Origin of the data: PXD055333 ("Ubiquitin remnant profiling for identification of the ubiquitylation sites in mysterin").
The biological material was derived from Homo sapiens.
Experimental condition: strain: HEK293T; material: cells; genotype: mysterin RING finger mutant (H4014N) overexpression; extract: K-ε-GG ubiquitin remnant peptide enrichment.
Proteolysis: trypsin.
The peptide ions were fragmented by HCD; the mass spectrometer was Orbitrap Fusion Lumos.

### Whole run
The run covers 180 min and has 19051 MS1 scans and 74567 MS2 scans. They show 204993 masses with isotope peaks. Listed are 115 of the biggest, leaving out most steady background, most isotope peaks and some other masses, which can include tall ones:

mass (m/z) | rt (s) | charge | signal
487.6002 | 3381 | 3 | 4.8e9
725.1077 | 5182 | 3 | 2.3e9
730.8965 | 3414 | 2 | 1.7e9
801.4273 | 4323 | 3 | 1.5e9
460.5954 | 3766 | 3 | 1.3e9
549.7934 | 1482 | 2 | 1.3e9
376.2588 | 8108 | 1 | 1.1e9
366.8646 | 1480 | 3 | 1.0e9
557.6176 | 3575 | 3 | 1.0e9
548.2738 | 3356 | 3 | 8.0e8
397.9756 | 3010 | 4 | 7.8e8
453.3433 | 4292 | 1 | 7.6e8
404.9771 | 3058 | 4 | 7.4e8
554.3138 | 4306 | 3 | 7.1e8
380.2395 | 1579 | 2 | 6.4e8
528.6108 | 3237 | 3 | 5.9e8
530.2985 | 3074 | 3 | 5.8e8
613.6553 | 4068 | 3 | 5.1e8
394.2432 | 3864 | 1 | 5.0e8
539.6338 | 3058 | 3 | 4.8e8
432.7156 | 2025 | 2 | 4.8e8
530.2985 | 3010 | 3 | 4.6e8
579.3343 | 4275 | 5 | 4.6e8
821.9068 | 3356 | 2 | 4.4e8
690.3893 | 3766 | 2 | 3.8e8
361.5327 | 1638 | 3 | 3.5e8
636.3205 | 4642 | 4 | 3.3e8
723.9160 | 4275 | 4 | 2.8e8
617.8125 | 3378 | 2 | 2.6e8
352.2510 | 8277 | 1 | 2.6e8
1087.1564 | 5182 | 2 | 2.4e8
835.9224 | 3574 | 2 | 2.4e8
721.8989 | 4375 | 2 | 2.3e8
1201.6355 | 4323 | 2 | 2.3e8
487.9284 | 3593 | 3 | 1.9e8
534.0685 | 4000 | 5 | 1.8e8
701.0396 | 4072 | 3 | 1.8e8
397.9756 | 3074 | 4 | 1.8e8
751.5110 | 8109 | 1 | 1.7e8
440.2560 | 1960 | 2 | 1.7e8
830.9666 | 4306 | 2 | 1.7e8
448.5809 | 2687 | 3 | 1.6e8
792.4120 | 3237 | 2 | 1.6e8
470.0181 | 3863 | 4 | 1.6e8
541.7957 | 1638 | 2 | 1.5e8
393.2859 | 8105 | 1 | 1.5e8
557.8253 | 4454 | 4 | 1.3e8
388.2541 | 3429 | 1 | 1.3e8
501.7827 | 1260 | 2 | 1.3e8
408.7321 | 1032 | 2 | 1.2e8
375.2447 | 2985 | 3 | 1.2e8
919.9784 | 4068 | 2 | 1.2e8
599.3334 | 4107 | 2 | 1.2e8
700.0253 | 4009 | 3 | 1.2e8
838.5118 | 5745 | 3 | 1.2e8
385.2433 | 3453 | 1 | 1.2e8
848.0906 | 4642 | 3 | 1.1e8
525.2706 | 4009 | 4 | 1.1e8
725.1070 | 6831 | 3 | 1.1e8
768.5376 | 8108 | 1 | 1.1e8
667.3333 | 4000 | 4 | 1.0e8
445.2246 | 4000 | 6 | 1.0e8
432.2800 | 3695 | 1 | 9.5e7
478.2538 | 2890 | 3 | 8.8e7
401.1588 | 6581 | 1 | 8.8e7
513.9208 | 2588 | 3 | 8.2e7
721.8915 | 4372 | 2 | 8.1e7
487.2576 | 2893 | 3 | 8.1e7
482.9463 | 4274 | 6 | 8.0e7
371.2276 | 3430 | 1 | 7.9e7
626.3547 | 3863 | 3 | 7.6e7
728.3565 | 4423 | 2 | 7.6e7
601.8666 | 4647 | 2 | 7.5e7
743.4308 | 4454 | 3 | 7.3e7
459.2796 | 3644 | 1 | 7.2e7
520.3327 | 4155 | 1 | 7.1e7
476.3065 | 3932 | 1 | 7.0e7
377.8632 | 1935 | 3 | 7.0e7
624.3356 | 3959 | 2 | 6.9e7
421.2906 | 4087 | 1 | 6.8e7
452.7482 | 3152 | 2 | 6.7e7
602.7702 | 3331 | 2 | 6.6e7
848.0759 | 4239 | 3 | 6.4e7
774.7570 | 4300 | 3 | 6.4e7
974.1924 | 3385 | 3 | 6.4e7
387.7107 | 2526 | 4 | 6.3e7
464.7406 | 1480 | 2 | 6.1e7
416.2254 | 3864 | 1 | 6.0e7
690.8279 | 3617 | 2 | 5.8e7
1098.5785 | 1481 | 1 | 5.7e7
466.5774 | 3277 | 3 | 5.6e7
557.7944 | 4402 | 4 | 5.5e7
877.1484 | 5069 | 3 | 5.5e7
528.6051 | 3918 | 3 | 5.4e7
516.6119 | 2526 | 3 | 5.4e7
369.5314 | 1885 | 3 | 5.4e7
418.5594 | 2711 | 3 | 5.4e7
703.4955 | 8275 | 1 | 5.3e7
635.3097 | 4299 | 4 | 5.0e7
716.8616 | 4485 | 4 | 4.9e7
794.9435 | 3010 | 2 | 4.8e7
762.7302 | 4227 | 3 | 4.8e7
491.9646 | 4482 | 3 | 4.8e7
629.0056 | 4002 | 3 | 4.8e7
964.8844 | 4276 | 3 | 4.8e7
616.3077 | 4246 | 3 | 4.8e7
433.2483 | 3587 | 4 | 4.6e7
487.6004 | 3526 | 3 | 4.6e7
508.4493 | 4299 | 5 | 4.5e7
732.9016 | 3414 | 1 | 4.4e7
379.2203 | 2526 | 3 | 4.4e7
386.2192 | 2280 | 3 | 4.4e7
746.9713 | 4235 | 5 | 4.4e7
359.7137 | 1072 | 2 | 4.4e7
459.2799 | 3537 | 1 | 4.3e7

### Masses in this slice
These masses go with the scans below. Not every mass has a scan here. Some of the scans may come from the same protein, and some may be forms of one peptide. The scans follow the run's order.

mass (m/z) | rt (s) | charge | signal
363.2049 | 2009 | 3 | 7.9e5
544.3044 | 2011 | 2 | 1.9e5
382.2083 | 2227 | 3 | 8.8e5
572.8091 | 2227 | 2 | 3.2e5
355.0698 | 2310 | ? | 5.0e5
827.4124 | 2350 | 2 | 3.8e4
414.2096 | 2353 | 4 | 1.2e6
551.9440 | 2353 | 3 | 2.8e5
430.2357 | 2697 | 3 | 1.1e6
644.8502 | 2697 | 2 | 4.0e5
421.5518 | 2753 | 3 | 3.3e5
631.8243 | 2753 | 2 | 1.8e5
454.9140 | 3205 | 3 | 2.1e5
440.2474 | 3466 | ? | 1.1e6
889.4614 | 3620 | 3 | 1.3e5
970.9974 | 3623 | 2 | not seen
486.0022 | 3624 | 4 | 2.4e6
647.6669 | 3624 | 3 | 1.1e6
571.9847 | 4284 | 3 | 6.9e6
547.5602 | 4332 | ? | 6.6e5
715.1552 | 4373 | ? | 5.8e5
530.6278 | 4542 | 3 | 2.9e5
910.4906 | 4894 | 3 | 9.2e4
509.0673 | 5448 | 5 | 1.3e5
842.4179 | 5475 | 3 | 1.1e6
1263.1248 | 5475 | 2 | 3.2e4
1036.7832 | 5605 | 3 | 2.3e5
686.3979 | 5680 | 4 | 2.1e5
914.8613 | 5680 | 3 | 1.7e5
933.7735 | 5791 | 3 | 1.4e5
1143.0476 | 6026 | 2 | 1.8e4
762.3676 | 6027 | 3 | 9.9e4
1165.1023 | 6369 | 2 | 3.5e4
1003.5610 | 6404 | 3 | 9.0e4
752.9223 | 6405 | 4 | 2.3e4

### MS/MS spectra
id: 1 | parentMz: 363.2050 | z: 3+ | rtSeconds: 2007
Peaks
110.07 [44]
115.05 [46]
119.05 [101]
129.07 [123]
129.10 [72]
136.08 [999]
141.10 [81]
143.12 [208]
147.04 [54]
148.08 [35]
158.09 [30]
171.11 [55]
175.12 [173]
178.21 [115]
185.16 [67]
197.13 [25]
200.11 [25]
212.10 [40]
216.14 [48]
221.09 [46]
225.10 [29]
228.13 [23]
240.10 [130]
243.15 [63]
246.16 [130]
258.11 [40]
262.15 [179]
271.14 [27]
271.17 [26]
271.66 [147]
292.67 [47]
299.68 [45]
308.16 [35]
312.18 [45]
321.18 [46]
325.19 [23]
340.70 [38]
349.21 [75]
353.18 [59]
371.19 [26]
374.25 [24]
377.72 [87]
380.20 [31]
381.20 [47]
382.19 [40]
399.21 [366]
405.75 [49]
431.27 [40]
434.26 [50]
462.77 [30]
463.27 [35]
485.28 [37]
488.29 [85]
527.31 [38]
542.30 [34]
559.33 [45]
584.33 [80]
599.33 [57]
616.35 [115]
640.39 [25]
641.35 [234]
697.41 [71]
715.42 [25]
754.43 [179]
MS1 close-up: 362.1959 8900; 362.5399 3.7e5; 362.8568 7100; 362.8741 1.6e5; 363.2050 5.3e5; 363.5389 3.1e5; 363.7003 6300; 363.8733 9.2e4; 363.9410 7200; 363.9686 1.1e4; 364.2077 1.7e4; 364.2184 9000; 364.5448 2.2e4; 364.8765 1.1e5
Top candidate: YGLLK[GG]HSR - secure, 99%
Identified fragments:
H immonium 110.07
Y immonium 136.08
int(GL-CO) 143.12
y1-NH3 158.09
int(GL) 171.11
y1 175.12
y3^2 200.11
b2 221.09
int(HS) 225.10
y2 262.15
y4^2 321.18
y5^2 377.72
int(K[GG]H) 380.20
y3-H2O 381.20
y3-NH3 382.19
y3 399.21
y6^2 434.26
y7^2 462.77
y7^2 13C 463.27
y4 641.35
y5 754.43

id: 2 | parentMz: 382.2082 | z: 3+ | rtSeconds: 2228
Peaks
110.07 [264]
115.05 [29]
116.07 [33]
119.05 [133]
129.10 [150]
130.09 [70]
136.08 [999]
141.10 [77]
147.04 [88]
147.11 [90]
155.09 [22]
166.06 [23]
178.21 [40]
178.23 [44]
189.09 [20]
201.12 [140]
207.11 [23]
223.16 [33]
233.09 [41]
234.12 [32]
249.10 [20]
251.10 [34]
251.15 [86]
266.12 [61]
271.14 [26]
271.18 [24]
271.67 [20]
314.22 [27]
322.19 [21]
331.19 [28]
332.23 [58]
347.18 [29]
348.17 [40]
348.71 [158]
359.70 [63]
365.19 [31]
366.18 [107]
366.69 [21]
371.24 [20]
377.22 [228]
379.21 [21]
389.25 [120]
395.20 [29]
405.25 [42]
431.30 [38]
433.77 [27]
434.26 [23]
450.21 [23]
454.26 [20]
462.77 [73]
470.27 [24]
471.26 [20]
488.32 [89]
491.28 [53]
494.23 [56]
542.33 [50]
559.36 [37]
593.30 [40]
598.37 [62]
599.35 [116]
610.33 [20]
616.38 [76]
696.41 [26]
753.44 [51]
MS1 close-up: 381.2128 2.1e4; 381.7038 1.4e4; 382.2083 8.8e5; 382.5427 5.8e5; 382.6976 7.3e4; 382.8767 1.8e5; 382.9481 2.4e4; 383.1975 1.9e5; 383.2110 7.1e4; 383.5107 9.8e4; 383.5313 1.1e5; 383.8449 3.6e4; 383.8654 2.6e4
Top candidate: YDLHQVK[GG]K - secure, 99%
Identified fragments:
H immonium 110.07
y1-H2O 129.10
y1-NH3 130.09
Y immonium 136.08
y1 147.11
int(LH-CO) 223.16
a2 251.10
int(LH) 251.15
int(HQ) 266.12
int(HQV) 365.19
int(DLH) 366.18
y2-H2O 371.24
y5^2 377.22
int(LHQ) 379.21
y2 389.25
y6^2 433.77
int(QVK[GG]) 470.27
y3 488.32
y7^2 491.28
int(DLHQ) 494.23
y4-H2O 598.37
y4-NH3 599.35
y4 616.38
y5 753.44

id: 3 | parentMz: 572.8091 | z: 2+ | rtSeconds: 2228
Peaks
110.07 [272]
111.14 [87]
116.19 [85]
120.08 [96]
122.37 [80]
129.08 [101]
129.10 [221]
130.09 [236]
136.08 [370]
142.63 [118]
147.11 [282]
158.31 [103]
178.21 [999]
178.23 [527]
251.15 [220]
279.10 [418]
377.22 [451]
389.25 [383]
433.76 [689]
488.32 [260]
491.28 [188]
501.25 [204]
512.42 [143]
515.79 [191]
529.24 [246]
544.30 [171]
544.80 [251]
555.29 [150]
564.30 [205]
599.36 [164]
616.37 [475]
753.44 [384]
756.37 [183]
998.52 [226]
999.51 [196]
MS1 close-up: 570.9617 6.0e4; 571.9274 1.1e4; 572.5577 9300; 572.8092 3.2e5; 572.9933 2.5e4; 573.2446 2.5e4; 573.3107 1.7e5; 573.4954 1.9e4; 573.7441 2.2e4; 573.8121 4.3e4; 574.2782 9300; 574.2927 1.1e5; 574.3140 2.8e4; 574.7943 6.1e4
The same neutral mass as scan 2, in a different charge state and at about the same time. The peaks in common include that scan's y1, y2, y3, y4, y5, y5^2, y6^2 and y7^2.
Top candidate: YDLHQVK[GG]K - secure, 99%
Identified fragments:
H immonium 110.07
y1-H2O 129.10
y1-NH3 130.09
Y immonium 136.08
y1 147.11
int(LH) 251.15
b2 279.10
y5^2 377.22
y2 389.25
y6^2 433.76
y3 488.32
y7^2 491.28
a4 501.25
b4 529.24
precursor-NH3^2 564.30
y4-NH3 599.36
y4 616.37
y5 753.44
b6 756.37
b7 998.52

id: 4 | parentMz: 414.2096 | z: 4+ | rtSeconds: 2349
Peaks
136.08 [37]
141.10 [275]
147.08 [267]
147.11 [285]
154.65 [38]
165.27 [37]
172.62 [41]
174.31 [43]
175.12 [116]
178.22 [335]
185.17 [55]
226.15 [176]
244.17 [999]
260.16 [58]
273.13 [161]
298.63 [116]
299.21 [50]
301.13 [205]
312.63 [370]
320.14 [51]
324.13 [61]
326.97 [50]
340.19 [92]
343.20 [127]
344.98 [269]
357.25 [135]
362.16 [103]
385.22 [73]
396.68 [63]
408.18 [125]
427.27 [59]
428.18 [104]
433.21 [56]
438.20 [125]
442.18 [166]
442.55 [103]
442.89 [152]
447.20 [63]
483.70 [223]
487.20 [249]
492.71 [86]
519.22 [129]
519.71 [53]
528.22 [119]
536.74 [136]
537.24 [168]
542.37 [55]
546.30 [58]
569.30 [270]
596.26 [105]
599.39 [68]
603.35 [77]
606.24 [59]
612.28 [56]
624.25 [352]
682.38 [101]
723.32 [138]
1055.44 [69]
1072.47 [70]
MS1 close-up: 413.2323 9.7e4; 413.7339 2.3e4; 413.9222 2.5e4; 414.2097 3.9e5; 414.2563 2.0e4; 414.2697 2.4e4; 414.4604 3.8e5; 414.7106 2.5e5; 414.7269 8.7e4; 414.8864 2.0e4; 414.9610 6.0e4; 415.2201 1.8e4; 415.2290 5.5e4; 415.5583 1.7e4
Top candidate: HYGEHVC[Carbamidomethyl]TAK[GG]LPK - secure, 99%
Identified fragments:
Y immonium 136.08
y1 147.11
y2-H2O 226.15
y2 244.17
a2 273.13
b2 301.13
b5^2 312.63
int(GEH) 324.13
y3 357.25
b6^2 362.16
b7^2 442.18
b8-H2O^2 483.70
b4 487.20
b8^2 492.71
b9-H2O^2 519.22
b9^2 528.22
a5 596.26
y4 599.39
b5-H2O 606.24
b5 624.25
b6 723.32
b9 1055.44

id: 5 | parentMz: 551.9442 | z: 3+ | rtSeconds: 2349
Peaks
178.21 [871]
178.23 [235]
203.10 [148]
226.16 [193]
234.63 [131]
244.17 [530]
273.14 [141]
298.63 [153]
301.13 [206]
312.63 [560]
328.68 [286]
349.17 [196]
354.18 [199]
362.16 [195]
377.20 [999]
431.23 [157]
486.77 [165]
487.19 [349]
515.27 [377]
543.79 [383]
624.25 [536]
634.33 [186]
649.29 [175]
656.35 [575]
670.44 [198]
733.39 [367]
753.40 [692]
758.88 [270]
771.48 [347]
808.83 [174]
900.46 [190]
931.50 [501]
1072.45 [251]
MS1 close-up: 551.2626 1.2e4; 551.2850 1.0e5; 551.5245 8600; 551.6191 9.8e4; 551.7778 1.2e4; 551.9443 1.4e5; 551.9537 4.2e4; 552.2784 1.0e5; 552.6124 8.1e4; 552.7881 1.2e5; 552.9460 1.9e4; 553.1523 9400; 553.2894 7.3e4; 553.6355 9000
The same neutral mass as scan 4, in a different charge state and at about the same time. The peaks in common include that scan's b2, b4, b5, b5^2, b6^2 and y2.
Top candidate: HYGEHVC[Carbamidomethyl]TAK[GG]LPK - secure, 99%
Identified fragments:
y2-H2O 226.16
y2 244.17
a2 273.14
b2 301.13
b5^2 312.63
b6^2 362.16
b4 487.19
b5 624.25
b10^2 649.29
y5 670.44
y12^2 758.88
y6 771.48
y7 931.50

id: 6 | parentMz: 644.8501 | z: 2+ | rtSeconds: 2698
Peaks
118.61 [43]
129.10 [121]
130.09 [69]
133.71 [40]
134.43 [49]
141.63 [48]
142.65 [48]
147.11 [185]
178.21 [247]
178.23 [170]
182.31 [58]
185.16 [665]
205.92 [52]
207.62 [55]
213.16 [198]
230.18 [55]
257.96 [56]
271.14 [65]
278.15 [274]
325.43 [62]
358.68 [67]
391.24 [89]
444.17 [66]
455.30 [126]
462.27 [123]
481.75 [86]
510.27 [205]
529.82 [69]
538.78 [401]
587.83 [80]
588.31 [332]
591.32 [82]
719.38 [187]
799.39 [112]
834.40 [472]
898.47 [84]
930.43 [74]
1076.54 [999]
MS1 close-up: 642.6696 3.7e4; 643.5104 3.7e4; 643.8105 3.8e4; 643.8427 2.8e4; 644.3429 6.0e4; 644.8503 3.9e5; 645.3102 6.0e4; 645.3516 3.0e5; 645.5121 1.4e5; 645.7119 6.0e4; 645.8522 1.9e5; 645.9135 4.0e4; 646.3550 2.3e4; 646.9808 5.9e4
Top candidate: LVK[GG]DQEALMK - secure, 99%
Identified fragments:
y1-H2O 129.10
y1-NH3 130.09
y1 147.11
a2 185.16
b2 213.16
y2 278.15
y3 391.24
int(DQEA) 444.17
b3 455.30
y4 462.27
y8^2 538.78
y9^2 588.31
y5 591.32
y6 719.38
y7 834.40
b7 898.47
y8 1076.54

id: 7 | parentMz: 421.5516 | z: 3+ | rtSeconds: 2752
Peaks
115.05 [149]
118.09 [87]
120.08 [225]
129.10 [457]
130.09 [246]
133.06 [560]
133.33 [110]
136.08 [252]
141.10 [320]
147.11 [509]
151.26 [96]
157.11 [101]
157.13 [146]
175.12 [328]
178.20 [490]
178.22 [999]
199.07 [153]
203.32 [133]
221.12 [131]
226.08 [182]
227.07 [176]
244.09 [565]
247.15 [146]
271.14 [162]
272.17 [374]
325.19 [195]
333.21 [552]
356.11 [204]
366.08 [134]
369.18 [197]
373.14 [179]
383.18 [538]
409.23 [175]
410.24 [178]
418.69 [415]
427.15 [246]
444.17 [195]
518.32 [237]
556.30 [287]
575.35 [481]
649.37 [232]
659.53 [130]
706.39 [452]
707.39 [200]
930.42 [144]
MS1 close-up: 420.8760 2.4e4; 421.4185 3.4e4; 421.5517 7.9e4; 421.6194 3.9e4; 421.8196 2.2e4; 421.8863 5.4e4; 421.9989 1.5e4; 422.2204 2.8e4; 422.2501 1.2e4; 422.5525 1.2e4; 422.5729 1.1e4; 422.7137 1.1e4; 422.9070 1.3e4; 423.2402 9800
Top candidate: DQEALMK[GG]SVK - secure, 99%
Identified fragments:
y1-H2O 129.10
y1-NH3 130.09
y1 147.11
b2-H2O 226.08
b2-NH3 227.07
b2 244.09
y3 333.21
b3-NH3 356.11
b3 373.14
y6^2 410.24
b4-NH3 427.15
b4 444.17
y4 575.35
y5 706.39
b7 930.42

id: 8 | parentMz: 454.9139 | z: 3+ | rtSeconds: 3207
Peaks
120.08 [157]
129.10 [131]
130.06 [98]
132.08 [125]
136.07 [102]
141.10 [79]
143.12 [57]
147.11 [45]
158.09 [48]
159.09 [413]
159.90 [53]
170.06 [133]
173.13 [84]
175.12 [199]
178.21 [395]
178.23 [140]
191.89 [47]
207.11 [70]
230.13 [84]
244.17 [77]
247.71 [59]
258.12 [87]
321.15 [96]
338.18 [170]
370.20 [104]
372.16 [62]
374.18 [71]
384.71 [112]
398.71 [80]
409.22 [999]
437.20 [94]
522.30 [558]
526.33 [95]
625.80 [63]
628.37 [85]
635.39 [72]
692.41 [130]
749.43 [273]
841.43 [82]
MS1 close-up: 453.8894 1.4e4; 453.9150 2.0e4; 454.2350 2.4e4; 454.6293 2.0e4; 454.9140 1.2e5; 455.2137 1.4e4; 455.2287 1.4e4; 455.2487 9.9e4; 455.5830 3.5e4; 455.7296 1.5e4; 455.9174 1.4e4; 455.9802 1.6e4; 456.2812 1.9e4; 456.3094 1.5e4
Top candidate: WANK[GG]GGLIAYR - secure, 99%
Identified fragments:
Y immonium 136.07
y1-NH3 158.09
W immonium 159.09
y1 175.12
a2 230.13
b2 258.12
y2-NH3 321.15
y2 338.18
b3 372.16
y3 409.22
y4 522.30
y5 635.39
y6 692.41
y7 749.43
b7 841.43

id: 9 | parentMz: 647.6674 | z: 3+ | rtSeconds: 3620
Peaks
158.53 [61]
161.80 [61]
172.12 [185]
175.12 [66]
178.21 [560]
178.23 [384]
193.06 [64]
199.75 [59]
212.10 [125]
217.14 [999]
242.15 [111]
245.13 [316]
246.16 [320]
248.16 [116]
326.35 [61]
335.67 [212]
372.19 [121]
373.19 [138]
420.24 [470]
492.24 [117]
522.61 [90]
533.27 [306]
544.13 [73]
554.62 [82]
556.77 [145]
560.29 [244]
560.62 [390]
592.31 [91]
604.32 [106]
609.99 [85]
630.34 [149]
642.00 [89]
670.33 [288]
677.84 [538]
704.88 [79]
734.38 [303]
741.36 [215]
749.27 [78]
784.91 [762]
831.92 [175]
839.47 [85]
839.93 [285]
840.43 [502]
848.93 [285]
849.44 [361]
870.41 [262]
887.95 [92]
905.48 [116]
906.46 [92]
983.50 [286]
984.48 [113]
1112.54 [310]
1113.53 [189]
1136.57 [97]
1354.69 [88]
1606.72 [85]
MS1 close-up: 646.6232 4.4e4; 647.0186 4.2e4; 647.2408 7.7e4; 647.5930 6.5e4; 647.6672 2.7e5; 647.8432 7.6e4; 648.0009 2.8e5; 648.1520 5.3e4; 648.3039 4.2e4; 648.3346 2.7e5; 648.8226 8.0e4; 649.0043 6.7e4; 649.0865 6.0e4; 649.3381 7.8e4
Top candidate: MLQTLK[GG]ELEAHSAEAR - secure, 99%
Identified fragments:
y1 175.12
a2 217.14
int(LQ) 242.15
b2 245.13
y2 246.16
y6^2 335.67
int(K[GG]E) 372.19
b3 373.19
y9^2 492.24
y5 533.27
y10^2 556.77
b9-NH3^2 592.31
precursor-NH3^3 642.00
y6 670.33
y11^2 677.84
y12^2 734.38
y7 741.36
y13^2 784.91
y14-H2O^2 839.93
y14-NH3^2 840.43
y14^2 848.93
y14^2 13C 849.44
y8 870.41
y15^2 905.48
y9 983.50
y10 1112.54
y11 1354.69

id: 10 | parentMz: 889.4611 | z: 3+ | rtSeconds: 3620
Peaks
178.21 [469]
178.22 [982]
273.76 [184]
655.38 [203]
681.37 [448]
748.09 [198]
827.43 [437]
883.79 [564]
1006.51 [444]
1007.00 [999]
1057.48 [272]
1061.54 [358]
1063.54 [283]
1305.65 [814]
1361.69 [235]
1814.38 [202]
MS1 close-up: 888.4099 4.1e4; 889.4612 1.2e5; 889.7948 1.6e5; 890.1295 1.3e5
Top candidate: KPTSQIPETK[GG]HPFSFPLENQAR - uncertain, 60% or none of these - uncertain, 40%
Identified fragments:
b6 655.38
b11^2 681.37
y7 827.43
precursor-NH3^3 883.79
y16^2 1006.51
y16^2 13C 1007.00
y9 1061.54
y11 1305.65

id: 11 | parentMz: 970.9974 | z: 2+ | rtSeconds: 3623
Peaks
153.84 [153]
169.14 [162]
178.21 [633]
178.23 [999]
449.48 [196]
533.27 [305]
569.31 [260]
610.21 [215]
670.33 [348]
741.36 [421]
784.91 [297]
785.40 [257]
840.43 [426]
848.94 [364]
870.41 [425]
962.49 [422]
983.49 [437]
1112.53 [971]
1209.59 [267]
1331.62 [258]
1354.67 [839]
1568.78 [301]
Same neutral mass as scan 9, at another charge and at about the same time. The peaks in common include scan 9's y6, y7, y8, y9, y10, y11, y13^2 and y14^2.
Top candidate: MLQTLK[GG]ELEAHSAEAR - secure, 99%
Identified fragments:
y5 533.27
b5-H2O 569.31
y6 670.33
y7 741.36
y13^2 784.91
y14-NH3^2 840.43
y14^2 848.94
y8 870.41
precursor-NH3^2 962.49
y9 983.49
y10 1112.53
y11 1354.67
y13 1568.78

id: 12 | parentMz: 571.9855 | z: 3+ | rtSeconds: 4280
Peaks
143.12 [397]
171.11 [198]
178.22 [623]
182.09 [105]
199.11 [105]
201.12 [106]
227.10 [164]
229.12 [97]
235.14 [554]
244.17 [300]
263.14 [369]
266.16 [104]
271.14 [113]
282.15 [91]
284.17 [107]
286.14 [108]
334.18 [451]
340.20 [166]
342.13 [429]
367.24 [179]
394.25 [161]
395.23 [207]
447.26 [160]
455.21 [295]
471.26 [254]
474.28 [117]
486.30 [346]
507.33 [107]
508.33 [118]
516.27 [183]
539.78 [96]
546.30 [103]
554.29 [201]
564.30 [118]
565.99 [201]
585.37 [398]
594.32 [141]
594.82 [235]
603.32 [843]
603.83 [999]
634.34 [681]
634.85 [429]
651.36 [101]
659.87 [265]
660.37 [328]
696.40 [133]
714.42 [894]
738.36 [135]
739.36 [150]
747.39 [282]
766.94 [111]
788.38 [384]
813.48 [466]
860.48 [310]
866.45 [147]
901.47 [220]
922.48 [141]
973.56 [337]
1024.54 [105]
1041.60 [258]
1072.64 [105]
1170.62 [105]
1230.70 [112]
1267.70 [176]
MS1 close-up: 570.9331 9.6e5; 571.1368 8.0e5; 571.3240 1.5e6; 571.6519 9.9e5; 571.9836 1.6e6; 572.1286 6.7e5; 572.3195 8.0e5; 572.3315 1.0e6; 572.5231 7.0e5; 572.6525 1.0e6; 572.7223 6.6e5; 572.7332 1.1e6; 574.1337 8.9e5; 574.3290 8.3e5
Top candidate: VYALPEDLVEVK[GG]PK - probable, 95%
Identified fragments:
a2 235.14
y2 244.17
b2 263.14
b3 334.18
int(PED) 342.13
b4 447.26
int(LPED) 455.21
int(EVK[GG]) 471.26
y3 486.30
y4 585.37
y5-H2O 696.40
y5 714.42
b7 788.38
y6 813.48
b8 901.47
y8 1041.60
y10 1267.70

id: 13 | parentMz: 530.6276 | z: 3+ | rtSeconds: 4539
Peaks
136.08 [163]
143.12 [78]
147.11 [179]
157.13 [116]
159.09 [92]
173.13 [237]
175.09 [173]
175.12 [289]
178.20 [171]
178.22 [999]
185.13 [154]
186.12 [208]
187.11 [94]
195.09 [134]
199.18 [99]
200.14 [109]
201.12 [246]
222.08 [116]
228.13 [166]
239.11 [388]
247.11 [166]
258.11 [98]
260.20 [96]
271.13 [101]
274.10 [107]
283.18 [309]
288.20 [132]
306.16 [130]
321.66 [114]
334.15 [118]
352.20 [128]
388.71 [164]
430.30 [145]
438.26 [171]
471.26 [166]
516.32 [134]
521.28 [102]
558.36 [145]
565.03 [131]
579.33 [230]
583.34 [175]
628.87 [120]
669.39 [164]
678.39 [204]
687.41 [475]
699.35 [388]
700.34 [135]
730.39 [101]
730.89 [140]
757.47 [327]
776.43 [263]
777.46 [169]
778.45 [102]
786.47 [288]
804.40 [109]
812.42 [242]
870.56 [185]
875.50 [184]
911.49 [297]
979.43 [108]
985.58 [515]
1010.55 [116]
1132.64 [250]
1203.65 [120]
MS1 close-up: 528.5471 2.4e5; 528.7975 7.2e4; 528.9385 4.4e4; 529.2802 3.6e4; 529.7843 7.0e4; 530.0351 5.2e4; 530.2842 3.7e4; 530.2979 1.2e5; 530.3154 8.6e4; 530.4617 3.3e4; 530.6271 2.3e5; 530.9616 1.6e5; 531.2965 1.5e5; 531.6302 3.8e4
Top candidate: FWK[GG]EVVEQGLLK - secure, 99%
Identified fragments:
y1 147.11
W immonium 159.09
y2 260.20
a2 306.16
b2 334.15
y4 430.30
y5 558.36
y10^2 628.87
y6-H2O 669.39
y6 687.41
y7 786.47
b5 804.40

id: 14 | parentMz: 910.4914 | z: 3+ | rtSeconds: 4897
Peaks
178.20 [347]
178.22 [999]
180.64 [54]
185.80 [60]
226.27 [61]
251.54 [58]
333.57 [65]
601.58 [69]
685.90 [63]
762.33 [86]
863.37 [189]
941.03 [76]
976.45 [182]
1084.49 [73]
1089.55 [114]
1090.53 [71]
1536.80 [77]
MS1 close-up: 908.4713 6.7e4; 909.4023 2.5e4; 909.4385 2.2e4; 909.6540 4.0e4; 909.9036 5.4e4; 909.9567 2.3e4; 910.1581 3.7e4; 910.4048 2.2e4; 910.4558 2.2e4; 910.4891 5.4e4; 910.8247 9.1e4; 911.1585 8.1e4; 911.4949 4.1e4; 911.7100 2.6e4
Top candidate: VTASLLGAPSK[GG]TSSLLILTENENEK - uncertain, 60% or none of these - uncertain, 40%
Identified fragments:
y6 762.33
y7 863.37
y8 976.45
y9 1089.55

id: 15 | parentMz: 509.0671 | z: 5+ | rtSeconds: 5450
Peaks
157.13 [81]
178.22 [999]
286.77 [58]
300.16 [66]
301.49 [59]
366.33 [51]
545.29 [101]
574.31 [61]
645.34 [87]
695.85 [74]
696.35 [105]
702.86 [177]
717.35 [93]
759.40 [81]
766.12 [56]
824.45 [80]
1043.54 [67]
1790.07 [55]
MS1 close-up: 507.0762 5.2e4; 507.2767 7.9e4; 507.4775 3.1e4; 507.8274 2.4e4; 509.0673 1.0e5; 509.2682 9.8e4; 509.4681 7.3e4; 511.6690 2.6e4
Top candidate: FYIGEMVLAIDSIHQLHYVHR - probable, 90%
Identified fragments:
y8^2 545.29
y4 574.31
y10^2 645.34
y11^2 702.86
y12^2 759.40
y6 824.45

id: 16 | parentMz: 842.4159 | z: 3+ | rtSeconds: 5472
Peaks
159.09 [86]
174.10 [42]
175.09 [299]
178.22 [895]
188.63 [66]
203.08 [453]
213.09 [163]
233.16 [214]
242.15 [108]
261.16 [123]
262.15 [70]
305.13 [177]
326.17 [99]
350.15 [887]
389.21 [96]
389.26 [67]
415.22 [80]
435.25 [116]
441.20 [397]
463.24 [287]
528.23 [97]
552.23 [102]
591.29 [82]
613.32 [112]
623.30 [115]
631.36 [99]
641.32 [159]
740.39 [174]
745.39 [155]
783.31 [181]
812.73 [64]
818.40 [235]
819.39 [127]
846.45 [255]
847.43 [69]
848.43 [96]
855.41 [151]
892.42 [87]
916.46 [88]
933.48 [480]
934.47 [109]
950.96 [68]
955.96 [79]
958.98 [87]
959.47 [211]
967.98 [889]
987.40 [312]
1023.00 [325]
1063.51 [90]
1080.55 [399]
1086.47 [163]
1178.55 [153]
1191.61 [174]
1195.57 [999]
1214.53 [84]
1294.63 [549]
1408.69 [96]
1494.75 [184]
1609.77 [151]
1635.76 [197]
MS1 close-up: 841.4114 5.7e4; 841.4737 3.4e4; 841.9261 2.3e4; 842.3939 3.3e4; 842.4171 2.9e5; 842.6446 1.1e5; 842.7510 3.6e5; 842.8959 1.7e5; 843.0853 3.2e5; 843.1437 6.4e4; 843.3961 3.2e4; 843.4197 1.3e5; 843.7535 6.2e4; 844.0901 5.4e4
Top candidate: AMFLQPDLDSLVDFSTNNQK[GG]K - secure, 98%
Identified fragments:
a2 175.09
b2 203.08
int(PD) 213.09
int(FL-CO) 233.16
int(LQ) 242.15
int(FL) 261.16
int(PDL) 326.17
b3 350.15
y6-NH3^2 415.22
a4 435.25
int(PDLD) 441.20
b4 463.24
int(PDLDS) 528.23
b5 591.29
y4 631.36
int(PDLDSL) 641.32
y5 745.39
y6 846.45
b8 916.46
y7 933.48
y16-H2O^2 958.98
y16-NH3^2 959.47
y16^2 967.98
y17-H2O^2 1023.00
y8-NH3 1063.51
y8 1080.55
y9-NH3 1178.55
y9 1195.57
y10 1294.63
y12 1494.75
y13 1609.77

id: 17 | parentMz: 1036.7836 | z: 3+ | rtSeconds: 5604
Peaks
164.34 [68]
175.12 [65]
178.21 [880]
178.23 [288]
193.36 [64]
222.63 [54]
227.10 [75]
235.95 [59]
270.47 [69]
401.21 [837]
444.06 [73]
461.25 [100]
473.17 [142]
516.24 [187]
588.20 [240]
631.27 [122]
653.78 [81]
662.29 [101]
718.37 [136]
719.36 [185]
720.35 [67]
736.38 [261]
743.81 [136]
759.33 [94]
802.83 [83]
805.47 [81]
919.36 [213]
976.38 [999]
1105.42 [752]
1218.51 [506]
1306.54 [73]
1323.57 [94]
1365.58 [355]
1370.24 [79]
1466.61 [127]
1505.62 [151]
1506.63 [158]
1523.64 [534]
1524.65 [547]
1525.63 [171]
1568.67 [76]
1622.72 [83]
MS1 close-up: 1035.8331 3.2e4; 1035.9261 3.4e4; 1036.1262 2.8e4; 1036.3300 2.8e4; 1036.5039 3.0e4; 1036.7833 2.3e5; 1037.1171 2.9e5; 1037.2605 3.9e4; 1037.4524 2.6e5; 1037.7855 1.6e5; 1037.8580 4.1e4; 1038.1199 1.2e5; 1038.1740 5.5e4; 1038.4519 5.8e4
Top candidate: QFK[GG]FAPEMDDYVGTFLEGC[Carbamidomethyl]QDDPER - secure, 99%
Identified fragments:
y1 175.12
int(PE) 227.10
y3 401.21
int(K[GG]FA) 461.25
int(PEMD) 473.17
y4 516.24
int(PEMDD) 588.20
y5 631.27
b10-NH3^2 653.78
b10^2 662.29
b5-H2O 718.37
b5-NH3 719.36
b5 736.38
b11^2 743.81
y6 759.33
y7 919.36
y8 976.38
y9 1105.42
y10 1218.51
b10-NH3 1306.54
b10 1323.57
y11 1365.58
y12 1466.61
y13-H2O 1505.62
y13-NH3 1506.63
y13 1523.64
y13 13C 1524.65
b12-NH3 1568.67
y14 1622.72

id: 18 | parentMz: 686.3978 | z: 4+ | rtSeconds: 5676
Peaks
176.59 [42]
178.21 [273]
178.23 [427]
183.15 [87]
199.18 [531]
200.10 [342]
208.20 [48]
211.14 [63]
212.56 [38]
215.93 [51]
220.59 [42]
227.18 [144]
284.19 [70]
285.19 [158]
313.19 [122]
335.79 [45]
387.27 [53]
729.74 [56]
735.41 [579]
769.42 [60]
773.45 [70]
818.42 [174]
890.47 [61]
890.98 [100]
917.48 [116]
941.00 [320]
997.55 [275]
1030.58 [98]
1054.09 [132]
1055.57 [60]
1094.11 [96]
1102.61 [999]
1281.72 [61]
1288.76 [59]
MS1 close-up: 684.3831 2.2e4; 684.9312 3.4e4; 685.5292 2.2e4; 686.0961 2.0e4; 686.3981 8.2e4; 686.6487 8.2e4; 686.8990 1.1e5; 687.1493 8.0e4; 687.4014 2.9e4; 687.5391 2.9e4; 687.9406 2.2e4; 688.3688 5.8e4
Top candidate: LLGAALPLLTK[GG]EQLHLVMQGDVIR - secure, 99%
Identified fragments:
int(LP-CO) 183.15
a2 199.18
int(GAA) 200.10
int(LP) 211.14
b2 227.18
b3 284.19
int(LGAA) 313.19
y3 387.27
y18^3 735.41
y13^2 769.42
y7 818.42
y14^2 890.47
y8 917.48
y15^2 941.00
y16^2 997.55
y9 1030.58
y17^2 1054.09
y18-NH3^2 1094.11
y18^2 1102.61

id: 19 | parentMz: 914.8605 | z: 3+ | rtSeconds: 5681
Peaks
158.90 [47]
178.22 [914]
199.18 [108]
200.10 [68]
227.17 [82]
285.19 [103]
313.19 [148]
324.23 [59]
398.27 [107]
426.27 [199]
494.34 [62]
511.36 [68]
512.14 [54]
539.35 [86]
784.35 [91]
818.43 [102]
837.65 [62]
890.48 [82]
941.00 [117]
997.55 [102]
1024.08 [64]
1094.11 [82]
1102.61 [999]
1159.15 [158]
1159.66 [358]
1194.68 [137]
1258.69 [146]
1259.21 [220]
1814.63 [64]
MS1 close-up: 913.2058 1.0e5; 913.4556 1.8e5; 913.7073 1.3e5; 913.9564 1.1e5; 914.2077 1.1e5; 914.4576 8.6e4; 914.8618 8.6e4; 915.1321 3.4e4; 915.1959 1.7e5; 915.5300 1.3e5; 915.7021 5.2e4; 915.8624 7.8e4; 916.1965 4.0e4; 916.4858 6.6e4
The same neutral mass as scan 18, at another charge and at about the same time. The peaks in common include that scan's b2, y7, y14^2, y15^2, y16^2 and y18^2.
Top candidate: LLGAALPLLTK[GG]EQLHLVMQGDVIR - probable, 90%
Identified fragments:
a2 199.18
int(GAA) 200.10
b2 227.17
int(LGAA) 313.19
int(LPL) 324.23
b5 426.27
a6 511.36
b6 539.35
y7 818.43
y14^2 890.48
y15^2 941.00
y16^2 997.55
y18-NH3^2 1094.11
y18^2 1102.61
y19^2 1159.15
y19^2 13C 1159.66
y20^2 1194.68
y22^2 1258.69

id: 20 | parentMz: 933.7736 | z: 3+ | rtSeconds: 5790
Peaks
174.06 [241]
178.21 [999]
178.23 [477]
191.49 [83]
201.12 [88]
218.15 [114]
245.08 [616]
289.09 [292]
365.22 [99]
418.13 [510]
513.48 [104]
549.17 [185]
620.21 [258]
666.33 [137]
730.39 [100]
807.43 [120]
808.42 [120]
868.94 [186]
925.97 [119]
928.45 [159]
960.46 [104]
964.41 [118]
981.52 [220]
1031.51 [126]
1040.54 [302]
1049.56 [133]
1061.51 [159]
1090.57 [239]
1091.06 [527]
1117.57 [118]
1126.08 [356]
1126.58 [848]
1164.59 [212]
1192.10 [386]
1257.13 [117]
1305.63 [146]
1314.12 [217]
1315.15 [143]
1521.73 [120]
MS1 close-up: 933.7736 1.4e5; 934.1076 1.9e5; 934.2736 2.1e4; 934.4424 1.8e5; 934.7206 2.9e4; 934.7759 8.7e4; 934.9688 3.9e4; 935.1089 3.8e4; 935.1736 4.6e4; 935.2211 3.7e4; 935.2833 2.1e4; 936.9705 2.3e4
Top candidate: [Acetyl]-MDEMATTQISKDELDELK[GG]EAFAK - secure, 99%
Identified fragments:
b1 174.06
y2-NH3 201.12
y2 218.15
b2 289.09
y3 365.22
b3 418.13
b4 549.17
b5 620.21
y6 807.43
y14^2 868.94
y17-NH3^2 1031.51
y8 1049.56
y18^2 1090.57
y19-NH3^2 1117.57
y19^2 1126.08
y19^2 13C 1126.58
y9 1164.59
y12 1521.73

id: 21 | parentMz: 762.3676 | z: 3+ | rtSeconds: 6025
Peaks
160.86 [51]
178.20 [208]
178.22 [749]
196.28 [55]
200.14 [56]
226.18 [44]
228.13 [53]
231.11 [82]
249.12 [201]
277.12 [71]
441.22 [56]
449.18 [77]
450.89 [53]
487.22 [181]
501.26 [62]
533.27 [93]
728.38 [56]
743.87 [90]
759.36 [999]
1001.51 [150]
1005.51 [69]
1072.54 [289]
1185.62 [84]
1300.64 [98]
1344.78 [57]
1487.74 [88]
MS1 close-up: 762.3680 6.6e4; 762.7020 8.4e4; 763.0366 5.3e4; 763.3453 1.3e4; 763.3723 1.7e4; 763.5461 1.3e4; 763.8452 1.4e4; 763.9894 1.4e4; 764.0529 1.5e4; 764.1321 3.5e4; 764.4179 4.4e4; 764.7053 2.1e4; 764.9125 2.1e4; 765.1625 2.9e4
Top candidate: EFLDFFWDIAK[GG]PEQETR - secure, 99%
Identified fragments:
a2 249.12
b2 277.12
int(FWD) 449.18
b4-H2O 487.22
y7^2 501.26
y4 533.27
y11^2 743.87
y6 759.36
y7 1001.51
y8 1072.54
y9 1185.62
y10 1300.64

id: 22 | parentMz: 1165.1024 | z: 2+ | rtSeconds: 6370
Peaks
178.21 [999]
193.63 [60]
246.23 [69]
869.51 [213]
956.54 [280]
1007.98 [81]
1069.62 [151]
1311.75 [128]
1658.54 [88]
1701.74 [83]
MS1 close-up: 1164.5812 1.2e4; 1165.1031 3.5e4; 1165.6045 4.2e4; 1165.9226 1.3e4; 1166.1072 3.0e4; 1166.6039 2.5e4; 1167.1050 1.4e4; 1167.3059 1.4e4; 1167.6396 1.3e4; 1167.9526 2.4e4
Top candidate: DGETLEELMK[GG]LSPEELLLR - uncertain, 60% or none of these - uncertain, 40%
Identified fragments:
y7 869.51
y8 956.54
y9 1069.62
y10 1311.75

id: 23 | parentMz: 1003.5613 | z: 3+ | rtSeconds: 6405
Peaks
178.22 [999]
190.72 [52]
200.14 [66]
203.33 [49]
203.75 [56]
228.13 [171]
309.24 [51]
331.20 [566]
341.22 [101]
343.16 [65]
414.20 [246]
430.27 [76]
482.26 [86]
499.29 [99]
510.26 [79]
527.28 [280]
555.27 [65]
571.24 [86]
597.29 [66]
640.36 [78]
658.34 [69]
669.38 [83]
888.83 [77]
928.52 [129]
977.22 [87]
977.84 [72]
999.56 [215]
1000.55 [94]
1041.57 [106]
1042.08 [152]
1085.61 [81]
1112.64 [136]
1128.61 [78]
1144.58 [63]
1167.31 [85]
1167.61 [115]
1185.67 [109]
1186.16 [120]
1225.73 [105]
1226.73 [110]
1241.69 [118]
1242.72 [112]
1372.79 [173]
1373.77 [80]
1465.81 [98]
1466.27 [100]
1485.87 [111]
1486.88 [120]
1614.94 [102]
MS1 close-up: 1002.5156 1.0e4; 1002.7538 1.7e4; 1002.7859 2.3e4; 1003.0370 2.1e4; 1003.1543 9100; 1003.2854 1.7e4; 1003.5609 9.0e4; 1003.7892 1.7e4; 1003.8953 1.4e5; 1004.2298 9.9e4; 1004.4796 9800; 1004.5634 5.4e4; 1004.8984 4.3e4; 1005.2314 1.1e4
Top candidate: ADLNIILSSPEQLELFLLAQQK[GG]VPSK - secure, 99%
Identified fragments:
int(LN-CO) 200.14
int(LN) 228.13
y3 331.20
int(DLN) 343.16
b4 414.20
y4 430.27
a5 499.29
b5-NH3 510.26
b5 527.28
int(PEQLE) 597.29
b6 640.36
y7 928.52
y8 999.56
y17^2 1041.57
y9 1112.64
y19^2 1128.61
y10 1225.73
y10 13C 1226.73
y21^2 1241.69
y11 1372.79
y12 1485.87
y12 13C 1486.88
y13 1614.94

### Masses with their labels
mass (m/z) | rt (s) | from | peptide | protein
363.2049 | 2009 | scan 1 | YGLLK[GG]HSR | MYBBP1A
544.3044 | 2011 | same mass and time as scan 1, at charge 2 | YGLLK[GG]HSR | MYBBP1A
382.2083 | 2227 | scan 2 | YDLHQVK[GG]K | MYBBP1A
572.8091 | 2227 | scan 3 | YDLHQVK[GG]K | MYBBP1A
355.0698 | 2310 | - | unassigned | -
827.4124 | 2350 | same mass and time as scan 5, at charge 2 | HYGEHVC[Carbamidomethyl]TAK[GG]LPK | MYBBP1A
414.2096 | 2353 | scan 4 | HYGEHVC[Carbamidomethyl]TAK[GG]LPK | MYBBP1A
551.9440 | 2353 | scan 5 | HYGEHVC[Carbamidomethyl]TAK[GG]LPK | MYBBP1A
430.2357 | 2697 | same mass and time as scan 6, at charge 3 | LVK[GG]DQEALMK | MYBBP1A
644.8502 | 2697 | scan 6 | LVK[GG]DQEALMK | MYBBP1A
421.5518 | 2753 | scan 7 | DQEALMK[GG]SVK | MYBBP1A
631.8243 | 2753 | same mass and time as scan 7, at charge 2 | DQEALMK[GG]SVK | MYBBP1A
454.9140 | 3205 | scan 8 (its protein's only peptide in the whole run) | WANK[GG]GGLIAYR | INPP1 (rests on one peptide)
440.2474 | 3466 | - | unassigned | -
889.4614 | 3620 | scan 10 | KPTSQIPETK[GG]HPFSFPLENQAR (uncertain) | MYBBP1A, if the peptide is right
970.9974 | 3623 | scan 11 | MLQTLK[GG]ELEAHSAEAR | MYBBP1A
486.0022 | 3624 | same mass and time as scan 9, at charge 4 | MLQTLK[GG]ELEAHSAEAR | MYBBP1A
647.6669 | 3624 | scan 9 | MLQTLK[GG]ELEAHSAEAR | MYBBP1A
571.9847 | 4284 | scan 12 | VYALPEDLVEVK[GG]PK | PLS3
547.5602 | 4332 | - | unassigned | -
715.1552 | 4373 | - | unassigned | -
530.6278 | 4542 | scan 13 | FWK[GG]EVVEQGLLK | MYBBP1A
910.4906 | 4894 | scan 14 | VTASLLGAPSK[GG]TSSLLILTENENEK (uncertain) | CDC42BPB, if the peptide is right
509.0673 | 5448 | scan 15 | FYIGEMVLAIDSIHQLHYVHR | CDC42BPB
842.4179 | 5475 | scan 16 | AMFLQPDLDSLVDFSTNNQK[GG]K | MYBBP1A
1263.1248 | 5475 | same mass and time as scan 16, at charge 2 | AMFLQPDLDSLVDFSTNNQK[GG]K | MYBBP1A
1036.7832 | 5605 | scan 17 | QFK[GG]FAPEMDDYVGTFLEGC[Carbamidomethyl]QDDPER | MYBBP1A
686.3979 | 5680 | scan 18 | LLGAALPLLTK[GG]EQLHLVMQGDVIR | MYBBP1A
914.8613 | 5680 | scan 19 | LLGAALPLLTK[GG]EQLHLVMQGDVIR | MYBBP1A
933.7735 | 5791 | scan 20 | [Acetyl]-MDEMATTQISKDELDELK[GG]EAFAK | PLS3
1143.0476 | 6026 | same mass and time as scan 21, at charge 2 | EFLDFFWDIAK[GG]PEQETR | MYBBP1A
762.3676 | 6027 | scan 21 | EFLDFFWDIAK[GG]PEQETR | MYBBP1A
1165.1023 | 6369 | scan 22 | DGETLEELMK[GG]LSPEELLLR (uncertain) | PLS3, if the peptide is right
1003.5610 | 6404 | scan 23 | ADLNIILSSPEQLELFLLAQQK[GG]VPSK | MYBBP1A
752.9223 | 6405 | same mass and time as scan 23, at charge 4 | ADLNIILSSPEQLELFLLAQQK[GG]VPSK | MYBBP1A

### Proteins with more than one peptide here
- Scans 1, 2, 3, 4, 5, 6, 7, 9, 11, 13, 16, 17, 18, 19, 21 and 23: 12 peptides of Myb-binding protein 1A (MYBBP1A, Q9BQG0). These scans cover residues 26-50, 119-126, 149-161, 203-228, 284-295, 308-369, 412-432 and 576-591 of its 1328 residues. Scan 10 may belong here too.
- Scans 12 and 20: 2 peptides of Plastin-3 (PLS3, P13797). These scans cover residues 1-23 and 600-613 of its 630 residues. Scan 22 may belong here too.